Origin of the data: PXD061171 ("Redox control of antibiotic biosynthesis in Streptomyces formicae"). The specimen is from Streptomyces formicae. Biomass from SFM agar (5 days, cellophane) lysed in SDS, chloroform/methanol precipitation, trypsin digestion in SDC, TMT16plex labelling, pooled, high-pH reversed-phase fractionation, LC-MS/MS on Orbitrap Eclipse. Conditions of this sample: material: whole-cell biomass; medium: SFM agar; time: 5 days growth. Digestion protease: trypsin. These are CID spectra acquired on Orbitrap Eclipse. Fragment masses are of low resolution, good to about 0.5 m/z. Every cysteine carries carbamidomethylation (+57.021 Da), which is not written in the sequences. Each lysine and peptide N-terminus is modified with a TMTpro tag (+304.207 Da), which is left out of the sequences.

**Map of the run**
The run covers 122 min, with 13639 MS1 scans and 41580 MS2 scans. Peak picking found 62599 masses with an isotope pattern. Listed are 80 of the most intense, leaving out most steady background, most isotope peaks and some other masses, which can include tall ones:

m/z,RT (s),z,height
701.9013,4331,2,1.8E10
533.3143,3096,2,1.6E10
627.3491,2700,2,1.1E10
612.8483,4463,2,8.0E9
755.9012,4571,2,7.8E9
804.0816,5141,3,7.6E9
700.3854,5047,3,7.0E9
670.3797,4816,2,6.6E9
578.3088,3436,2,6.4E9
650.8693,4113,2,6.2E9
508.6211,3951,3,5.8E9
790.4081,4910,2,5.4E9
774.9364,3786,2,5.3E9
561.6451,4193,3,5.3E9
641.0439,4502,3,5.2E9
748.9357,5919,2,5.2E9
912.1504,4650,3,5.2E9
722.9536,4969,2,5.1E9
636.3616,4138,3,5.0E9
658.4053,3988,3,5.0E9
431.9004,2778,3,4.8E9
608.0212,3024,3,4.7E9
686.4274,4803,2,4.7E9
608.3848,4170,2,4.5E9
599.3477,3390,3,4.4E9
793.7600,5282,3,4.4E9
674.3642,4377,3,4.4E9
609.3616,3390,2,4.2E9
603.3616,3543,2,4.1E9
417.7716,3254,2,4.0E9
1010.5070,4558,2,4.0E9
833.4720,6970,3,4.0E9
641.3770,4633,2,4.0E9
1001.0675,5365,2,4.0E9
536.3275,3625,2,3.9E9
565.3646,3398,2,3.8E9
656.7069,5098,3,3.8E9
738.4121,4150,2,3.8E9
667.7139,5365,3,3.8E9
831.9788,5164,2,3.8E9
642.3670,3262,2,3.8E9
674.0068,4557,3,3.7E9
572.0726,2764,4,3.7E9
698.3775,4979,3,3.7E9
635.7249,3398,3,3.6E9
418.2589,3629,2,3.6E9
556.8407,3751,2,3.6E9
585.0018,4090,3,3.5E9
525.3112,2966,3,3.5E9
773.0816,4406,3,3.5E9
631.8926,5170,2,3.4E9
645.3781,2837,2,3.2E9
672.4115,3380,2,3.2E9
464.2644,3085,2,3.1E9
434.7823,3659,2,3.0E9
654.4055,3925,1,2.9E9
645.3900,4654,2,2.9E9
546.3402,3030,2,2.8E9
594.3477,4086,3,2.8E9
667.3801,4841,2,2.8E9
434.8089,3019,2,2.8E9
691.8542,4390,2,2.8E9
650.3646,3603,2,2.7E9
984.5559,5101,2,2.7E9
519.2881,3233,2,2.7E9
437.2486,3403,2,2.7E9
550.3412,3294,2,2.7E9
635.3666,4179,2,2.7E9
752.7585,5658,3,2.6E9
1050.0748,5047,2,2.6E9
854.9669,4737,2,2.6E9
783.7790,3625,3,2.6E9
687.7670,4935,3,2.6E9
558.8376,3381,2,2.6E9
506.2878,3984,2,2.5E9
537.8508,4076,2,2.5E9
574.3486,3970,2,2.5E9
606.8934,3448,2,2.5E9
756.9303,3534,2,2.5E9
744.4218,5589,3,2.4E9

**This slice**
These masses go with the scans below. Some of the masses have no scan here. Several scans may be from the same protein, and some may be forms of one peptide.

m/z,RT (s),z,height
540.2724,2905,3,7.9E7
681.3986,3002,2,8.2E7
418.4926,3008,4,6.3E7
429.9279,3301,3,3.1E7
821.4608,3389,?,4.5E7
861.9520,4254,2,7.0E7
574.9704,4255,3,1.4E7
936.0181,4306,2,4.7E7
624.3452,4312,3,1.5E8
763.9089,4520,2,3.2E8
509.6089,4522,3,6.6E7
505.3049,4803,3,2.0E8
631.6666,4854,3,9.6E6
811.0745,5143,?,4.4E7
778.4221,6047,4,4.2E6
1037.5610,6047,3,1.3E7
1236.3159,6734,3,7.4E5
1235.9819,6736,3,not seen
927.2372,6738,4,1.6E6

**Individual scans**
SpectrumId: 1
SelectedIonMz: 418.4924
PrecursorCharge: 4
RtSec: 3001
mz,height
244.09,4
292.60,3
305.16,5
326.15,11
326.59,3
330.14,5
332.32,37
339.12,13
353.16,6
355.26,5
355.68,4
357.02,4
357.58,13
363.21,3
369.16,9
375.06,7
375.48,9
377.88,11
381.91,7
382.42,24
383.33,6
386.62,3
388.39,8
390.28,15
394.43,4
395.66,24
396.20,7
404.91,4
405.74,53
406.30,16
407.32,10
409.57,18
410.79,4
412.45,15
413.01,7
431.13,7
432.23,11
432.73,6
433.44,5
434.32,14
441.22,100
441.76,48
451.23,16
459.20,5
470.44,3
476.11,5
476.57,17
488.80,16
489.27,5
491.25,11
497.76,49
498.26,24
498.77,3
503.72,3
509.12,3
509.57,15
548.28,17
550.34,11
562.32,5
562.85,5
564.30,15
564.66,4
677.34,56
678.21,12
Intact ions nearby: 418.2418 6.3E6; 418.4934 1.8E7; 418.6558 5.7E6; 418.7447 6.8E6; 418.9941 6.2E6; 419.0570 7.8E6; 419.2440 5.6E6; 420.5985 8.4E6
Candidate: AGMPEGM[Oxidation]LLK [0.35]
Labelled peaks: 395.66 (b5++); 441.22 (y5++); 451.23 (y1); 488.80 (b7-H2O++); 497.76 (b7++); 564.30 (y2 or b3); 677.34 (y3); 678.21 (y3 13C)

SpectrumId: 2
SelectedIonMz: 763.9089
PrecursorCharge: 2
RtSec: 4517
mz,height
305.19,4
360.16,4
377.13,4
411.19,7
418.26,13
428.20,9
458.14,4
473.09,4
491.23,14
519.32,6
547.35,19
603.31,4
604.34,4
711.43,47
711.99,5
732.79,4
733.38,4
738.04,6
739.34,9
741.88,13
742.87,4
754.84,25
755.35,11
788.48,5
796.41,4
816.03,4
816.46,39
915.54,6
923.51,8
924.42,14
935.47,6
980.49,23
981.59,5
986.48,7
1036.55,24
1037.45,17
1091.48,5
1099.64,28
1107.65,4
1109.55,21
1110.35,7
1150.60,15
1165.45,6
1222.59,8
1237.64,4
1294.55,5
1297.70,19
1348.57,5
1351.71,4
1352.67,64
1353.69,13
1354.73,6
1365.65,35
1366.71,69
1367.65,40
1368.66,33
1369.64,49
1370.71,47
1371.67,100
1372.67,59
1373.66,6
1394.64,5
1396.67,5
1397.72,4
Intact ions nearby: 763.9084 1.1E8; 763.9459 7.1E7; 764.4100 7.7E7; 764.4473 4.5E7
Candidate: GETFGQLLSDR [0.99]
Labelled peaks: 360.16 (y3-NH3); 377.13 (y3); 491.23 (b2); 603.31 (y5); 711.43 (a4); 739.34 (b4); 754.84 (parent-H2O++); 788.48 (y7); 796.41 (b5); 924.42 (b6); 935.47 (y8); 1036.55 (y9); 1150.60 (b8); 1165.45 (y10); 1237.64 (b9); 1352.67 (b10); 1353.69 (b10 13C)

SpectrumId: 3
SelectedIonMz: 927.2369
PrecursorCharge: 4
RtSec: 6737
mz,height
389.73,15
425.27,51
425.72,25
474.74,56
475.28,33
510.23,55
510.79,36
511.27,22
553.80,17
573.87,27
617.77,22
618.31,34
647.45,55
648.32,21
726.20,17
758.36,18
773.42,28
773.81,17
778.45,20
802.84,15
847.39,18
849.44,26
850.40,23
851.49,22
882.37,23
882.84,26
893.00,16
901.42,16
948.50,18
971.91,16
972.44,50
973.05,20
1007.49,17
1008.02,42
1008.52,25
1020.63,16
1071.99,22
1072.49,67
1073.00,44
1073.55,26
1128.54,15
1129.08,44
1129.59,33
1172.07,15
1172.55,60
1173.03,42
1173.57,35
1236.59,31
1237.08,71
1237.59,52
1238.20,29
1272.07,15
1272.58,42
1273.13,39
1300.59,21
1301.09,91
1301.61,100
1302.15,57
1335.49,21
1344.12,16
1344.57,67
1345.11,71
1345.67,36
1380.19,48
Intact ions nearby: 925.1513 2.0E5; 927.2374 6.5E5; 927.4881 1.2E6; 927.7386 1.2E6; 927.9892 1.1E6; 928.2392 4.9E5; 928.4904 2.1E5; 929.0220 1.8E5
Candidate: TAVAMAVASGAESLEAAAVVSGETALRDEDLAAVR [0.99]
Labelled peaks: 647.45 (b4); 648.32 (b4 13C); 758.36 (y14++); 773.42 (y7); 778.45 (b5); 849.44 (b6); 901.42 (y17++); 948.50 (b7); 972.44 (y19++); 1008.02 (y20++); 1020.63 (y31+++); 1072.49 (y21++); 1129.08 (y22++); 1172.55 (y23++); 1237.08 (y24++); 1272.58 (y25++); 1301.09 (y26++); 1344.57 (y27++); 1380.19 (y28++)

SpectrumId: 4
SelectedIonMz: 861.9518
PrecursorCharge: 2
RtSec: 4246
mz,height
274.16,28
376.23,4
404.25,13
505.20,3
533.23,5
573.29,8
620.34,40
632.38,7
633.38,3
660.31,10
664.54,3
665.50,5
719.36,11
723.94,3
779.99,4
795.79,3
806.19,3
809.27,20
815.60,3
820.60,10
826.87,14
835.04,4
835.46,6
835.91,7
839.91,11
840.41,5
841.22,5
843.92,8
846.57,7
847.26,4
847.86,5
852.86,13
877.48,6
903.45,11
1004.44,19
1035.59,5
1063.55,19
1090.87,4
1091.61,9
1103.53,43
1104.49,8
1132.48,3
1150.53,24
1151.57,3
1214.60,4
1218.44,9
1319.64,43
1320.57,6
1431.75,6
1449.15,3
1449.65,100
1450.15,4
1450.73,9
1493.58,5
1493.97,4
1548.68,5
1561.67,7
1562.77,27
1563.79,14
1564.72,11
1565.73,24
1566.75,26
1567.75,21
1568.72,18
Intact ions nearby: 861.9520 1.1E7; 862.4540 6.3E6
Candidate: VTDVTGWSPSDVR [0.99]
Labelled peaks: 274.16 (y2); 376.23 (a1); 404.25 (b1); 505.20 (b2); 573.29 (y5); 620.34 (b3); 660.31 (y6); 719.36 (b4); 820.60 (b5); 852.86 (parent-H2O++); 877.48 (b6); 903.45 (y8); 1004.44 (y9); 1035.59 (a7); 1063.55 (b7); 1103.53 (y10); 1104.49 (y10 13C); 1132.48 (b8-H2O); 1150.53 (b8); 1151.57 (b8 13C); 1218.44 (y11); 1319.64 (y12); 1320.57 (y12 13C); 1431.75 (b11-H2O); 1449.65 (b11); 1548.68 (b12)

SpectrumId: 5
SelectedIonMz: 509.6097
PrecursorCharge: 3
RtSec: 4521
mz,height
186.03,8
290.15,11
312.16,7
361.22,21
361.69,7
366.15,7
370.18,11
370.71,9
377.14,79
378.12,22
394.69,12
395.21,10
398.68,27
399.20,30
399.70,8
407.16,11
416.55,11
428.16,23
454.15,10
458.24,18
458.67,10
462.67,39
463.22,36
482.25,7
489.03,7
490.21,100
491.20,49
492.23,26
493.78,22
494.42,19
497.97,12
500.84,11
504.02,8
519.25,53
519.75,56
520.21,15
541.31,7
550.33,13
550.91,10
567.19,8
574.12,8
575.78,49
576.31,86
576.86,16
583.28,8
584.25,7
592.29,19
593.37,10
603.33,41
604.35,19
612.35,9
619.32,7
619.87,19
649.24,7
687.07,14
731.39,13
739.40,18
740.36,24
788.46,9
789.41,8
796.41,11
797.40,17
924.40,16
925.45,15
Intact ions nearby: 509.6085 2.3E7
The same neutral mass as scan 2, at another charge and at about the same time. Shared peaks include that scan's b4, b5, b6, y3, y5 and y7.
Candidate: GETFGQLLSDR [0.99]
Labelled peaks: 290.15 (y2); 366.15 (y6++); 377.14 (y3); 378.12 (y3 13C); 394.69 (y7++); 399.20 (b5++); 462.67 (b6++); 490.21 (y4); 519.75 (b7++); 576.31 (b8++); 583.28 (y10++); 592.29 (b3); 603.33 (y5); 604.35 (y5 13C); 619.32 (b9++); 731.39 (y6); 739.40 (b4); 788.46 (y7); 796.41 (b5); 924.40 (b6)

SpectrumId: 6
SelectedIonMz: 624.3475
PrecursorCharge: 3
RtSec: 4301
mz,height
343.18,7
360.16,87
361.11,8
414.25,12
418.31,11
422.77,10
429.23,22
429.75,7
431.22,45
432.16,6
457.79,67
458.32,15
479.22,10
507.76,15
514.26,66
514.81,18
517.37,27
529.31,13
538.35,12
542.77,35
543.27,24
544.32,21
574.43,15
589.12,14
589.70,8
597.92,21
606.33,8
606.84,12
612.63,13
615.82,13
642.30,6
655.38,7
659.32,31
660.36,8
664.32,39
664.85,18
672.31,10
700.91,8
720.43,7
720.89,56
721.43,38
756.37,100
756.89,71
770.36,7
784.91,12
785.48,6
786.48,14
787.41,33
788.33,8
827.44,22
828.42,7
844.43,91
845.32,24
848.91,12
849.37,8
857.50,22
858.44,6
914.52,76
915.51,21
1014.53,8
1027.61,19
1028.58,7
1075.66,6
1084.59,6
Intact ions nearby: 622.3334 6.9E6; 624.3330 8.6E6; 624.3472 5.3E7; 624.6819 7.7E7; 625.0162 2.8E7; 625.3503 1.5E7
Candidate: LVGPDAGLGQDLAGQR [0.99]
Labelled peaks: 343.18 (y3-NH3); 360.16 (y3); 361.11 (y3 13C); 418.31 (b1); 422.77 (y8++); 431.22 (y4); 432.16 (y4 13C); 479.22 (y9++); 507.76 (y10++); 514.26 (b8++); 517.37 (b2); 542.77 (b9++); 544.32 (y5); 574.43 (b3); 597.92 (b10-H2O++); 606.84 (b10++); 642.30 (y6-NH3); 655.38 (b11-H2O++); 659.32 (y6); 660.36 (y6 13C); 664.32 (b11++); 720.89 (b12++); 756.37 (b13++); 770.36 (y7-NH3); 784.91 (b14++); 786.48 (b5); 787.41 (y7); 788.33 (y7 13C); 827.44 (y8-NH3); 828.42 (y8-NH3 13C); 844.43 (y8); 845.32 (y8 13C); 848.91 (b15++); 857.50 (b6); 858.44 (b6 13C); 914.52 (b7); 915.51 (b7 13C); 1014.53 (y10); 1027.61 (b8); 1028.58 (b8 13C); 1084.59 (b9)

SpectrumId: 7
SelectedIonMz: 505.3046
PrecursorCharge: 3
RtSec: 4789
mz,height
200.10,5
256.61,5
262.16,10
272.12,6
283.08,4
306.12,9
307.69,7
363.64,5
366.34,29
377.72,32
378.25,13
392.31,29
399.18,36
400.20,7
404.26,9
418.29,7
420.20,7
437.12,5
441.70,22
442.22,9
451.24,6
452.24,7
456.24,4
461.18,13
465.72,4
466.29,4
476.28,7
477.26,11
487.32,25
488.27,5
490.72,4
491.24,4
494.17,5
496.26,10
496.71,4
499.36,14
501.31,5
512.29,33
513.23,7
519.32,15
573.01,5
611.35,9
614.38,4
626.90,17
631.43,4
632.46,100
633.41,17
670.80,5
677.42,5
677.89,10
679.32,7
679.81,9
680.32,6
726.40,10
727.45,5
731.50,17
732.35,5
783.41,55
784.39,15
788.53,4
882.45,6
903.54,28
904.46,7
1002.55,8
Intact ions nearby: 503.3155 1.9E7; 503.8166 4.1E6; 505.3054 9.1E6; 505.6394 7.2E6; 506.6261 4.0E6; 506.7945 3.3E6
Candidate: ITLVGDVLHSR [0.99]
Labelled peaks: 200.10 (y3++); 256.61 (y4++); 262.16 (y2); 306.12 (y5++); 363.64 (y6++); 366.34 (y10+++ or b4++); 392.31 (y7++); 399.18 (y3); 400.20 (y3 13C); 418.29 (b1); 441.70 (y8++); 452.24 (b6++); 499.36 (parent-H2O+++); 501.31 (b2-H2O); 512.29 (y4); 513.23 (y4 13C); 519.32 (b2); 611.35 (y5); 614.38 (b3-H2O); 626.90 (b9++); 632.46 (b3); 633.41 (b3 13C); 726.40 (y6); 727.45 (y6 13C); 731.50 (b4); 732.35 (b4 13C); 783.41 (y7); 784.39 (y7 13C); 788.53 (b5); 882.45 (y8); 903.54 (b6); 904.46 (b6 13C); 1002.55 (b7)

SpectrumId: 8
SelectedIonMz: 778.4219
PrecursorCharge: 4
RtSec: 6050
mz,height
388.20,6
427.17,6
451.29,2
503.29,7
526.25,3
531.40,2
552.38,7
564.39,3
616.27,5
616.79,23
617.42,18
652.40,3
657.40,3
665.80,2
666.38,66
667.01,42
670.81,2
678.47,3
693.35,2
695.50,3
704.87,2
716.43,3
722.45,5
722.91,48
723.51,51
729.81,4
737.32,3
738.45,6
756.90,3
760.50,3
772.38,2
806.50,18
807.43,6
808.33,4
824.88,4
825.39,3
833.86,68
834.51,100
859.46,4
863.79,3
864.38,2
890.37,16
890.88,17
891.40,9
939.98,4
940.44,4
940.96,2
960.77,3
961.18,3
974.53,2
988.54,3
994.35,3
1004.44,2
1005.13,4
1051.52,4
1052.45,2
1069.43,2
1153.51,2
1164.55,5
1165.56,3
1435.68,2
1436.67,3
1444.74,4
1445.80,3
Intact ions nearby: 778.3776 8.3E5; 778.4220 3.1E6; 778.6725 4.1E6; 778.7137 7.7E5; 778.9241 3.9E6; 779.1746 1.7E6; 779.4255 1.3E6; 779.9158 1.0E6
Candidate: LIFQPAEEVLPGGAPDAIESGVLDGVGR [0.99]
Labelled peaks: 388.20 (y4); 531.40 (b2); 616.27 (y6); 616.79 (b8++); 666.38 (b9++); 678.47 (b3); 722.91 (b10++); 756.90 (y16++); 772.38 (y8); 806.50 (b4); 807.43 (b4 13C); 833.86 (y18++); 859.46 (y9); 890.88 (y19++); 939.98 (y20++); 974.53 (b6); 988.54 (y10); 1444.74 (b10); 1445.80 (b10 13C)

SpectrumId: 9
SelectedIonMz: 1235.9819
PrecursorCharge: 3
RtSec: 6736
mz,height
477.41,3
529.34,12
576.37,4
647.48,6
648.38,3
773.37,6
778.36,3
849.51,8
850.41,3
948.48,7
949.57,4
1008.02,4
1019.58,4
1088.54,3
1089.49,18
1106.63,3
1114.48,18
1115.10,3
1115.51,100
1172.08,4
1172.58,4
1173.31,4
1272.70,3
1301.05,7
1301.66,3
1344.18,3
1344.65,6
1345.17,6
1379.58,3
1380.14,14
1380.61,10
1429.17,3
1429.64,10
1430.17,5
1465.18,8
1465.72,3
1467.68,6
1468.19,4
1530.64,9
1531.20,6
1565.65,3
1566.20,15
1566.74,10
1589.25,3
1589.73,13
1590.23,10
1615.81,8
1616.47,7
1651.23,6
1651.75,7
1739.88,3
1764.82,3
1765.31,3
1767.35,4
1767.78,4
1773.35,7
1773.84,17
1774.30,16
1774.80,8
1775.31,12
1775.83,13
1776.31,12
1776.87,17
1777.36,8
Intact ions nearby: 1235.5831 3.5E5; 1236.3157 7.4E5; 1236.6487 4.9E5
The same neutral mass as scan 3, at another charge and at about the same time. The peaks in common include that scan's b4, b5, b6, b7, y7, y23++, y27++ and y28++.
Candidate: TAVAMAVASGAESLEAAAVVSGETALRDEDLAAVR [0.90]
Labelled peaks: 477.41 (b2); 529.34 (y5); 576.37 (b3); 647.48 (b4); 648.38 (b4 13C); 773.37 (y7); 778.36 (b5); 849.51 (b6); 850.41 (b6 13C); 948.48 (b7); 949.57 (b7 13C); 1019.58 (b8); 1088.54 (b9-H2O); 1106.63 (b9); 1115.51 (b22-H2O++); 1172.08 (y23++); 1344.18 (y27++); 1380.14 (y28++); 1429.64 (y29++); 1465.18 (y30++); 1530.64 (y31++); 1566.20 (y32++); 1589.73 (b30++)

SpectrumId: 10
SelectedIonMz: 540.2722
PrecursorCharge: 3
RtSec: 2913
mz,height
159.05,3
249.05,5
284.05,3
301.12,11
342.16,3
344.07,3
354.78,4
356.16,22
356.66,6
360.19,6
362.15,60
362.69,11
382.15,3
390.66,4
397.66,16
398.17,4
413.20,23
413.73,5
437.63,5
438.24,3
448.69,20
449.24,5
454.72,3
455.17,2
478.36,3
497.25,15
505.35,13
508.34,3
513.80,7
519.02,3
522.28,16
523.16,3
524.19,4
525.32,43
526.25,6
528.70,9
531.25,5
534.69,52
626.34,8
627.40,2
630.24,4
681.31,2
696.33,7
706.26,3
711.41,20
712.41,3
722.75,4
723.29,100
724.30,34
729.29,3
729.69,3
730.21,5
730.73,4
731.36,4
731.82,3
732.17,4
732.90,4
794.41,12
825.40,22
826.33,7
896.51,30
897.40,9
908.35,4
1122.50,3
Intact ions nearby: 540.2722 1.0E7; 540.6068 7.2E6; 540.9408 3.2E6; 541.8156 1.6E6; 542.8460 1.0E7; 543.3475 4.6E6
Candidate: GYWNAPEHNAR [0.99]
Labelled peaks: 159.05 (immonium W); 342.16 (y3-H2O); 356.16 (b3++); 360.19 (y3); 362.15 (y6++ or b1); 397.66 (y7++); 413.20 (b4++); 448.69 (b5++); 454.72 (y8++); 497.25 (y4); 525.32 (b2); 526.25 (b2 13C); 534.69 (parent-H2O+++); 626.34 (y5); 627.40 (y5 13C); 630.24 (b8++); 711.41 (b3); 712.41 (b3 13C); 723.29 (y6); 724.30 (y6 13C); 794.41 (y7); 825.40 (b4); 826.33 (b4 13C); 896.51 (b5); 897.40 (b5 13C); 908.35 (y8); 1122.50 (b7)

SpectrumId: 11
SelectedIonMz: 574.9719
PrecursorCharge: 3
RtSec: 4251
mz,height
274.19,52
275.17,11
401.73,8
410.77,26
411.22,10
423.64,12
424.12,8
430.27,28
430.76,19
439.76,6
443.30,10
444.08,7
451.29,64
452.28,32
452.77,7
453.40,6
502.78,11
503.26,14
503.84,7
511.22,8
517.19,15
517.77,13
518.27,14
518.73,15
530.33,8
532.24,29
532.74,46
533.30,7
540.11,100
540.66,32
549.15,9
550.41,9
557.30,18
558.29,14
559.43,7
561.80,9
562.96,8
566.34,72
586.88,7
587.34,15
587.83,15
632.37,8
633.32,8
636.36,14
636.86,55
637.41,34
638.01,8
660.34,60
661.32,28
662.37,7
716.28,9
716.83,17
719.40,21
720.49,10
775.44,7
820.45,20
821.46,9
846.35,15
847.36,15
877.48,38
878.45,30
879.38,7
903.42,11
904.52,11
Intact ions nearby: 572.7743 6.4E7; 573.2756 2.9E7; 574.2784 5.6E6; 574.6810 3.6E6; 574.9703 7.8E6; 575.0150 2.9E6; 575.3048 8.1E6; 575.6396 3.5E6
The same neutral mass as scan 4, at another charge and at about the same time. Shared peaks include that scan's b4, b5, b6, y2 and y8.
Candidate: VTDVTGWSPSDVR [0.90]
Labelled peaks: 274.19 (y2); 423.64 (y7++); 430.27 (b6-H2O++); 502.78 (y9++); 532.74 (b7++); 660.34 (y6 or y12++); 719.40 (b4); 720.49 (b4 13C); 820.45 (b5); 821.46 (b5 13C); 846.35 (y7); 877.48 (b6); 903.42 (y8)

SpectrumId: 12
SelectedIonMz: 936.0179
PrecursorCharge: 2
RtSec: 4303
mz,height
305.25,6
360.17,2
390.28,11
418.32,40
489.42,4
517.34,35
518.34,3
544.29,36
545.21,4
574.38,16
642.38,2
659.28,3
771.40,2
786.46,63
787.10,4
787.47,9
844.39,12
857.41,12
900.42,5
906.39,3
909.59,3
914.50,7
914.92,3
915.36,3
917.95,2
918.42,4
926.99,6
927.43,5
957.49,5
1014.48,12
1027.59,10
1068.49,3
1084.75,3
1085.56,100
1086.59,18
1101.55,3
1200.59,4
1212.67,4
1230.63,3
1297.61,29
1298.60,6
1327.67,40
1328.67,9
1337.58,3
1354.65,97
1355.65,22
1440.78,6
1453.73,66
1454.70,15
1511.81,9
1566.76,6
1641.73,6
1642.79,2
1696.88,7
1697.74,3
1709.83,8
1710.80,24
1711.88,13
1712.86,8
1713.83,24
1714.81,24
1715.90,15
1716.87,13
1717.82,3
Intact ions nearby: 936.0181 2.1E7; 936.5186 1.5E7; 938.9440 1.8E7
Same neutral mass as scan 6, in a different charge state and at about the same time. The peaks in common include that scan's b7, b8, b9, y3, y5, y6, y8 and y10.
Candidate: LVGPDAGLGQDLAGQR [0.99]
Labelled peaks: 360.17 (y3); 390.28 (a1); 418.32 (b1); 489.42 (a2); 517.34 (b2); 518.34 (b2 13C); 544.29 (y5); 545.21 (y5 13C); 574.38 (b3); 642.38 (y6-NH3); 659.28 (y6); 786.46 (b5); 844.39 (y8); 857.41 (b6); 914.50 (b7); 926.99 (parent-H2O++); 957.49 (y9); 1014.48 (y10); 1027.59 (b8); 1068.49 (y11-NH3); 1084.75 (b9); 1085.56 (y11); 1086.59 (y11 13C); 1200.59 (y12); 1212.67 (b10); 1297.61 (y13); 1298.60 (y13 13C); 1327.67 (b11); 1328.67 (b11 13C); 1337.58 (y14-NH3); 1354.65 (y14); 1355.65 (y14 13C); 1440.78 (b12); 1453.73 (y15); 1454.70 (y15 13C); 1511.81 (b13); 1696.88 (b15); 1697.74 (b15 13C)

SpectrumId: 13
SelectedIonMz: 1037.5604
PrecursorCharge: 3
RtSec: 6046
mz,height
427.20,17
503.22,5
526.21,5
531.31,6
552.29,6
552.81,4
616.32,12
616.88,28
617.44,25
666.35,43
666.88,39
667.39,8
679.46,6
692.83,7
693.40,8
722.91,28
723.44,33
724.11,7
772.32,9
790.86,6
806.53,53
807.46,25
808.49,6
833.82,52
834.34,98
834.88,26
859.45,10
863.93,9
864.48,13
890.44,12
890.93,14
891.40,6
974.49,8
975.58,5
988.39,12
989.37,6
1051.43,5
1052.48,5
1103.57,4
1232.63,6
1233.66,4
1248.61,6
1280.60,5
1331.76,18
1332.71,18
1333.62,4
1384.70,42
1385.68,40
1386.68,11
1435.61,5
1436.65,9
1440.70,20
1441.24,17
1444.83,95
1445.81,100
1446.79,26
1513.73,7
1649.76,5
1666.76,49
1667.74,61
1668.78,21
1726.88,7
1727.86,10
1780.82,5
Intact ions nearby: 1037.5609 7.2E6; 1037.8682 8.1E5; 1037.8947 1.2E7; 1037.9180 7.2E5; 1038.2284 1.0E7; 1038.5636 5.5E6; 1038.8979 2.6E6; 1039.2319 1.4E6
Same neutral mass as scan 8, in a different charge state and at about the same time. Recurring here: scan 8's b10, b10++, y6, y8, y9, y10, y18++ and y19++.
Candidate: LIFQPAEEVLPGGAPDAIESGVLDGVGR [0.90]
Labelled peaks: 503.22 (y5); 531.31 (b2); 552.29 (b7++); 616.32 (y6); 616.88 (b8++); 666.35 (b9++); 692.83 (y14++); 722.91 (b10++); 772.32 (y8); 806.53 (b4); 807.46 (b4 13C); 834.34 (y18++); 859.45 (y9); 864.48 (b14++); 890.93 (y19++); 974.49 (b6); 975.58 (b6 13C); 988.39 (y10); 989.37 (y10 13C); 1103.57 (b7); 1232.63 (b8); 1233.66 (b8 13C); 1331.76 (b9); 1332.71 (b9 13C); 1384.70 (y14); 1385.68 (y14 13C); 1440.70 (b26++); 1444.83 (b10); 1445.81 (b10 13C); 1649.76 (y18-NH3); 1666.76 (y18); 1667.74 (y18 13C); 1726.88 (b14)

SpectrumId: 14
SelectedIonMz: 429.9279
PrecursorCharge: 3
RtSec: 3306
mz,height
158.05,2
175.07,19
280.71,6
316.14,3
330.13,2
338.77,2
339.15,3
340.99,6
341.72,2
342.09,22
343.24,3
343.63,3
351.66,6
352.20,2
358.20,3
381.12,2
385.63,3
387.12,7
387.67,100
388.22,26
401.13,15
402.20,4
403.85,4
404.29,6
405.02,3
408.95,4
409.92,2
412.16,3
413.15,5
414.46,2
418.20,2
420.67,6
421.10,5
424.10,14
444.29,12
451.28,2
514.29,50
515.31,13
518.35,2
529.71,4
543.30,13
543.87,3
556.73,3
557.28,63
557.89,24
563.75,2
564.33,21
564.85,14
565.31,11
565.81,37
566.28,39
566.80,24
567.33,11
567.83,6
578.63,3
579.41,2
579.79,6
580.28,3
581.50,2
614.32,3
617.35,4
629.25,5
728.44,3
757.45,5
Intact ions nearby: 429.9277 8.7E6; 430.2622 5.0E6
Candidate: VRVDLPER [0.99]
Labelled peaks: 175.07 (y1); 387.67 (b4++); 401.13 (y3); 402.20 (y3 13C); 404.29 (b1); 424.10 (parent-H2O+++); 444.29 (b5++); 514.29 (y4); 515.31 (y4 13C); 543.30 (b2-NH3); 557.28 (b7++); 629.25 (y5); 728.44 (y6)

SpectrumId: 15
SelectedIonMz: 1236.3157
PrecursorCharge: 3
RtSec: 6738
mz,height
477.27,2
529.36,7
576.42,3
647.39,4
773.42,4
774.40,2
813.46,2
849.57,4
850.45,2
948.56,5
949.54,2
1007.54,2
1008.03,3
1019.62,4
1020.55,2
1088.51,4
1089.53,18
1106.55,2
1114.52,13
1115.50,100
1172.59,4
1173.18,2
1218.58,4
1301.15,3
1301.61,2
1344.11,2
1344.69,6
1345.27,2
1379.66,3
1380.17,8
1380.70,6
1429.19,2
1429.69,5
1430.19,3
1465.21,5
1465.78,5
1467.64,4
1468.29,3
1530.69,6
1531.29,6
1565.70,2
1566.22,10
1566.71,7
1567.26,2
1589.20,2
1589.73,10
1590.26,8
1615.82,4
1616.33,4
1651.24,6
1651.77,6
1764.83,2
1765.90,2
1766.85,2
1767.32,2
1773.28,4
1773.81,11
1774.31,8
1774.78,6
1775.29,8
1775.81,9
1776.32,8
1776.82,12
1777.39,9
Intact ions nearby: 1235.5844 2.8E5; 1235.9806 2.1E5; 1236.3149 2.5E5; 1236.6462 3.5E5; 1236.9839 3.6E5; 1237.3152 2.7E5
Candidate: TAVAMAVASGAESLEAAAVVSGETALRDEDLAAVR picked at isotope +1 [0.90]
Labelled peaks: 477.27 (b2); 529.36 (y5); 576.42 (b3); 647.39 (b4); 773.42 (y7); 774.40 (y7 13C); 849.57 (b6); 850.45 (b6 13C); 948.56 (b7); 949.54 (b7 13C); 1019.62 (b8); 1020.55 (b8 13C); 1088.51 (b9-H2O); 1089.53 (b9-NH3); 1106.55 (b9); 1115.50 (b22-H2O++); 1379.66 (y28++); 1566.22 (y32++); 1589.73 (b30++)

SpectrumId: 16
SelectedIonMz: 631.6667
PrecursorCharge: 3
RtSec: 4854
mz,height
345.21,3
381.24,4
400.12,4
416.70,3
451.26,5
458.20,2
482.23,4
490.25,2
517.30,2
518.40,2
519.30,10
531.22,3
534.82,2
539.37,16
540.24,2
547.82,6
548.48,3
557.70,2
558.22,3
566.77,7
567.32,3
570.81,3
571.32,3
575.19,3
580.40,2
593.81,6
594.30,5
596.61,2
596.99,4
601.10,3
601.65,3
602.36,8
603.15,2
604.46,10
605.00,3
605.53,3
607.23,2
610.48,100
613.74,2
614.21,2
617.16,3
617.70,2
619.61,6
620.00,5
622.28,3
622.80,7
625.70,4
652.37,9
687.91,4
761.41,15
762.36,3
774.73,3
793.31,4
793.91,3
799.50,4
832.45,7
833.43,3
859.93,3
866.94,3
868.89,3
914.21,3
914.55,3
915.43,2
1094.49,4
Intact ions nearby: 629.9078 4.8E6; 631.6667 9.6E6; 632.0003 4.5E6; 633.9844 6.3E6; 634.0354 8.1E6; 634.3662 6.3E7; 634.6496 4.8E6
Candidate: VDIEAM[Oxidation]DFLGHGLR [0.99]
Labelled peaks: 345.21 (y3); 482.23 (y4); 519.30 (b2); 531.22 (y9++); 539.37 (y5); 540.24 (y5 13C); 566.77 (y10++); 604.46 (a3); 652.37 (y6); 687.91 (y12++); 761.41 (b4); 762.36 (b4 13C); 799.50 (y7); 832.45 (b5); 833.43 (b5 13C); 859.93 (b13++); 914.55 (y8); 915.43 (y8 13C); 1094.49 (b7)

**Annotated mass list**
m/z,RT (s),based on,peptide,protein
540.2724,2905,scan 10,GYWNAPEHNAR,"2,3-dihydroxybenzoate-AMP ligase (A0A291QA61)"
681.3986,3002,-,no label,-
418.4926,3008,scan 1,AGMPEGM[Oxidation]LLK (only a guess),"Oxidoreductase (A0A291QDQ1), if the peptide is right"
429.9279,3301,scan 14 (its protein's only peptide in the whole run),VRVDLPER,ATP-binding protein (A0ABY3WG97) (rests on one peptide)
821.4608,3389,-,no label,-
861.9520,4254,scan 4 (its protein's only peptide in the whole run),VTDVTGWSPSDVR,Regulator of polyketide synthase expression (A0A291Q7A4) (rests on one peptide)
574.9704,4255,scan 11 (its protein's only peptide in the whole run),VTDVTGWSPSDVR,Regulator of polyketide synthase expression (A0A291Q7A4) (rests on one peptide)
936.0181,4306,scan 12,LVGPDAGLGQDLAGQR,pyrB
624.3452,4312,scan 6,LVGPDAGLGQDLAGQR,pyrB
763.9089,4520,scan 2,GETFGQLLSDR,"2,3-dihydroxybenzoate-AMP ligase (A0A291QA61)"
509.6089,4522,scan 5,GETFGQLLSDR,"2,3-dihydroxybenzoate-AMP ligase (A0A291QA61)"
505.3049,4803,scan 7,ITLVGDVLHSR,pyrB
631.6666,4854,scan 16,VDIEAM[Oxidation]DFLGHGLR,Oxidoreductase (A0A291QDQ1)
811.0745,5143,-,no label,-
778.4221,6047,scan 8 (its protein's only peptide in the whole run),LIFQPAEEVLPGGAPDAIESGVLDGVGR,N-acyl-L-amino acid amidohydrolase (A0A291QEX7) (rests on one peptide)
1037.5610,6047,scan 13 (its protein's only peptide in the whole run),LIFQPAEEVLPGGAPDAIESGVLDGVGR,N-acyl-L-amino acid amidohydrolase (A0A291QEX7) (rests on one peptide)
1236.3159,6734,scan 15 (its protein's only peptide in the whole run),TAVAMAVASGAESLEAAAVVSGETALRDEDLAAVR picked at isotope +1,Cytidine deaminase (A0A291Q856) (rests on one peptide)
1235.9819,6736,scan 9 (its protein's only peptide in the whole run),TAVAMAVASGAESLEAAAVVSGETALRDEDLAAVR,Cytidine deaminase (A0A291Q856) (rests on one peptide)
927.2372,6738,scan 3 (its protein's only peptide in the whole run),TAVAMAVASGAESLEAAAVVSGETALRDEDLAAVR,Cytidine deaminase (A0A291Q856) (rests on one peptide)

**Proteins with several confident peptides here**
- Scans 2, 5 and 10: 2 peptides of 2,3-dihydroxybenzoate-AMP ligase (KY5_3430, A0A291QA61). These scans cover residues 37-47 and 408-418 of its 553 residues.
- Scans 6, 7 and 12: 2 peptides of Aspartate carbamoyltransferase (pyrB, A0A291Q455). These scans cover residues 150-176 of its 328 residues.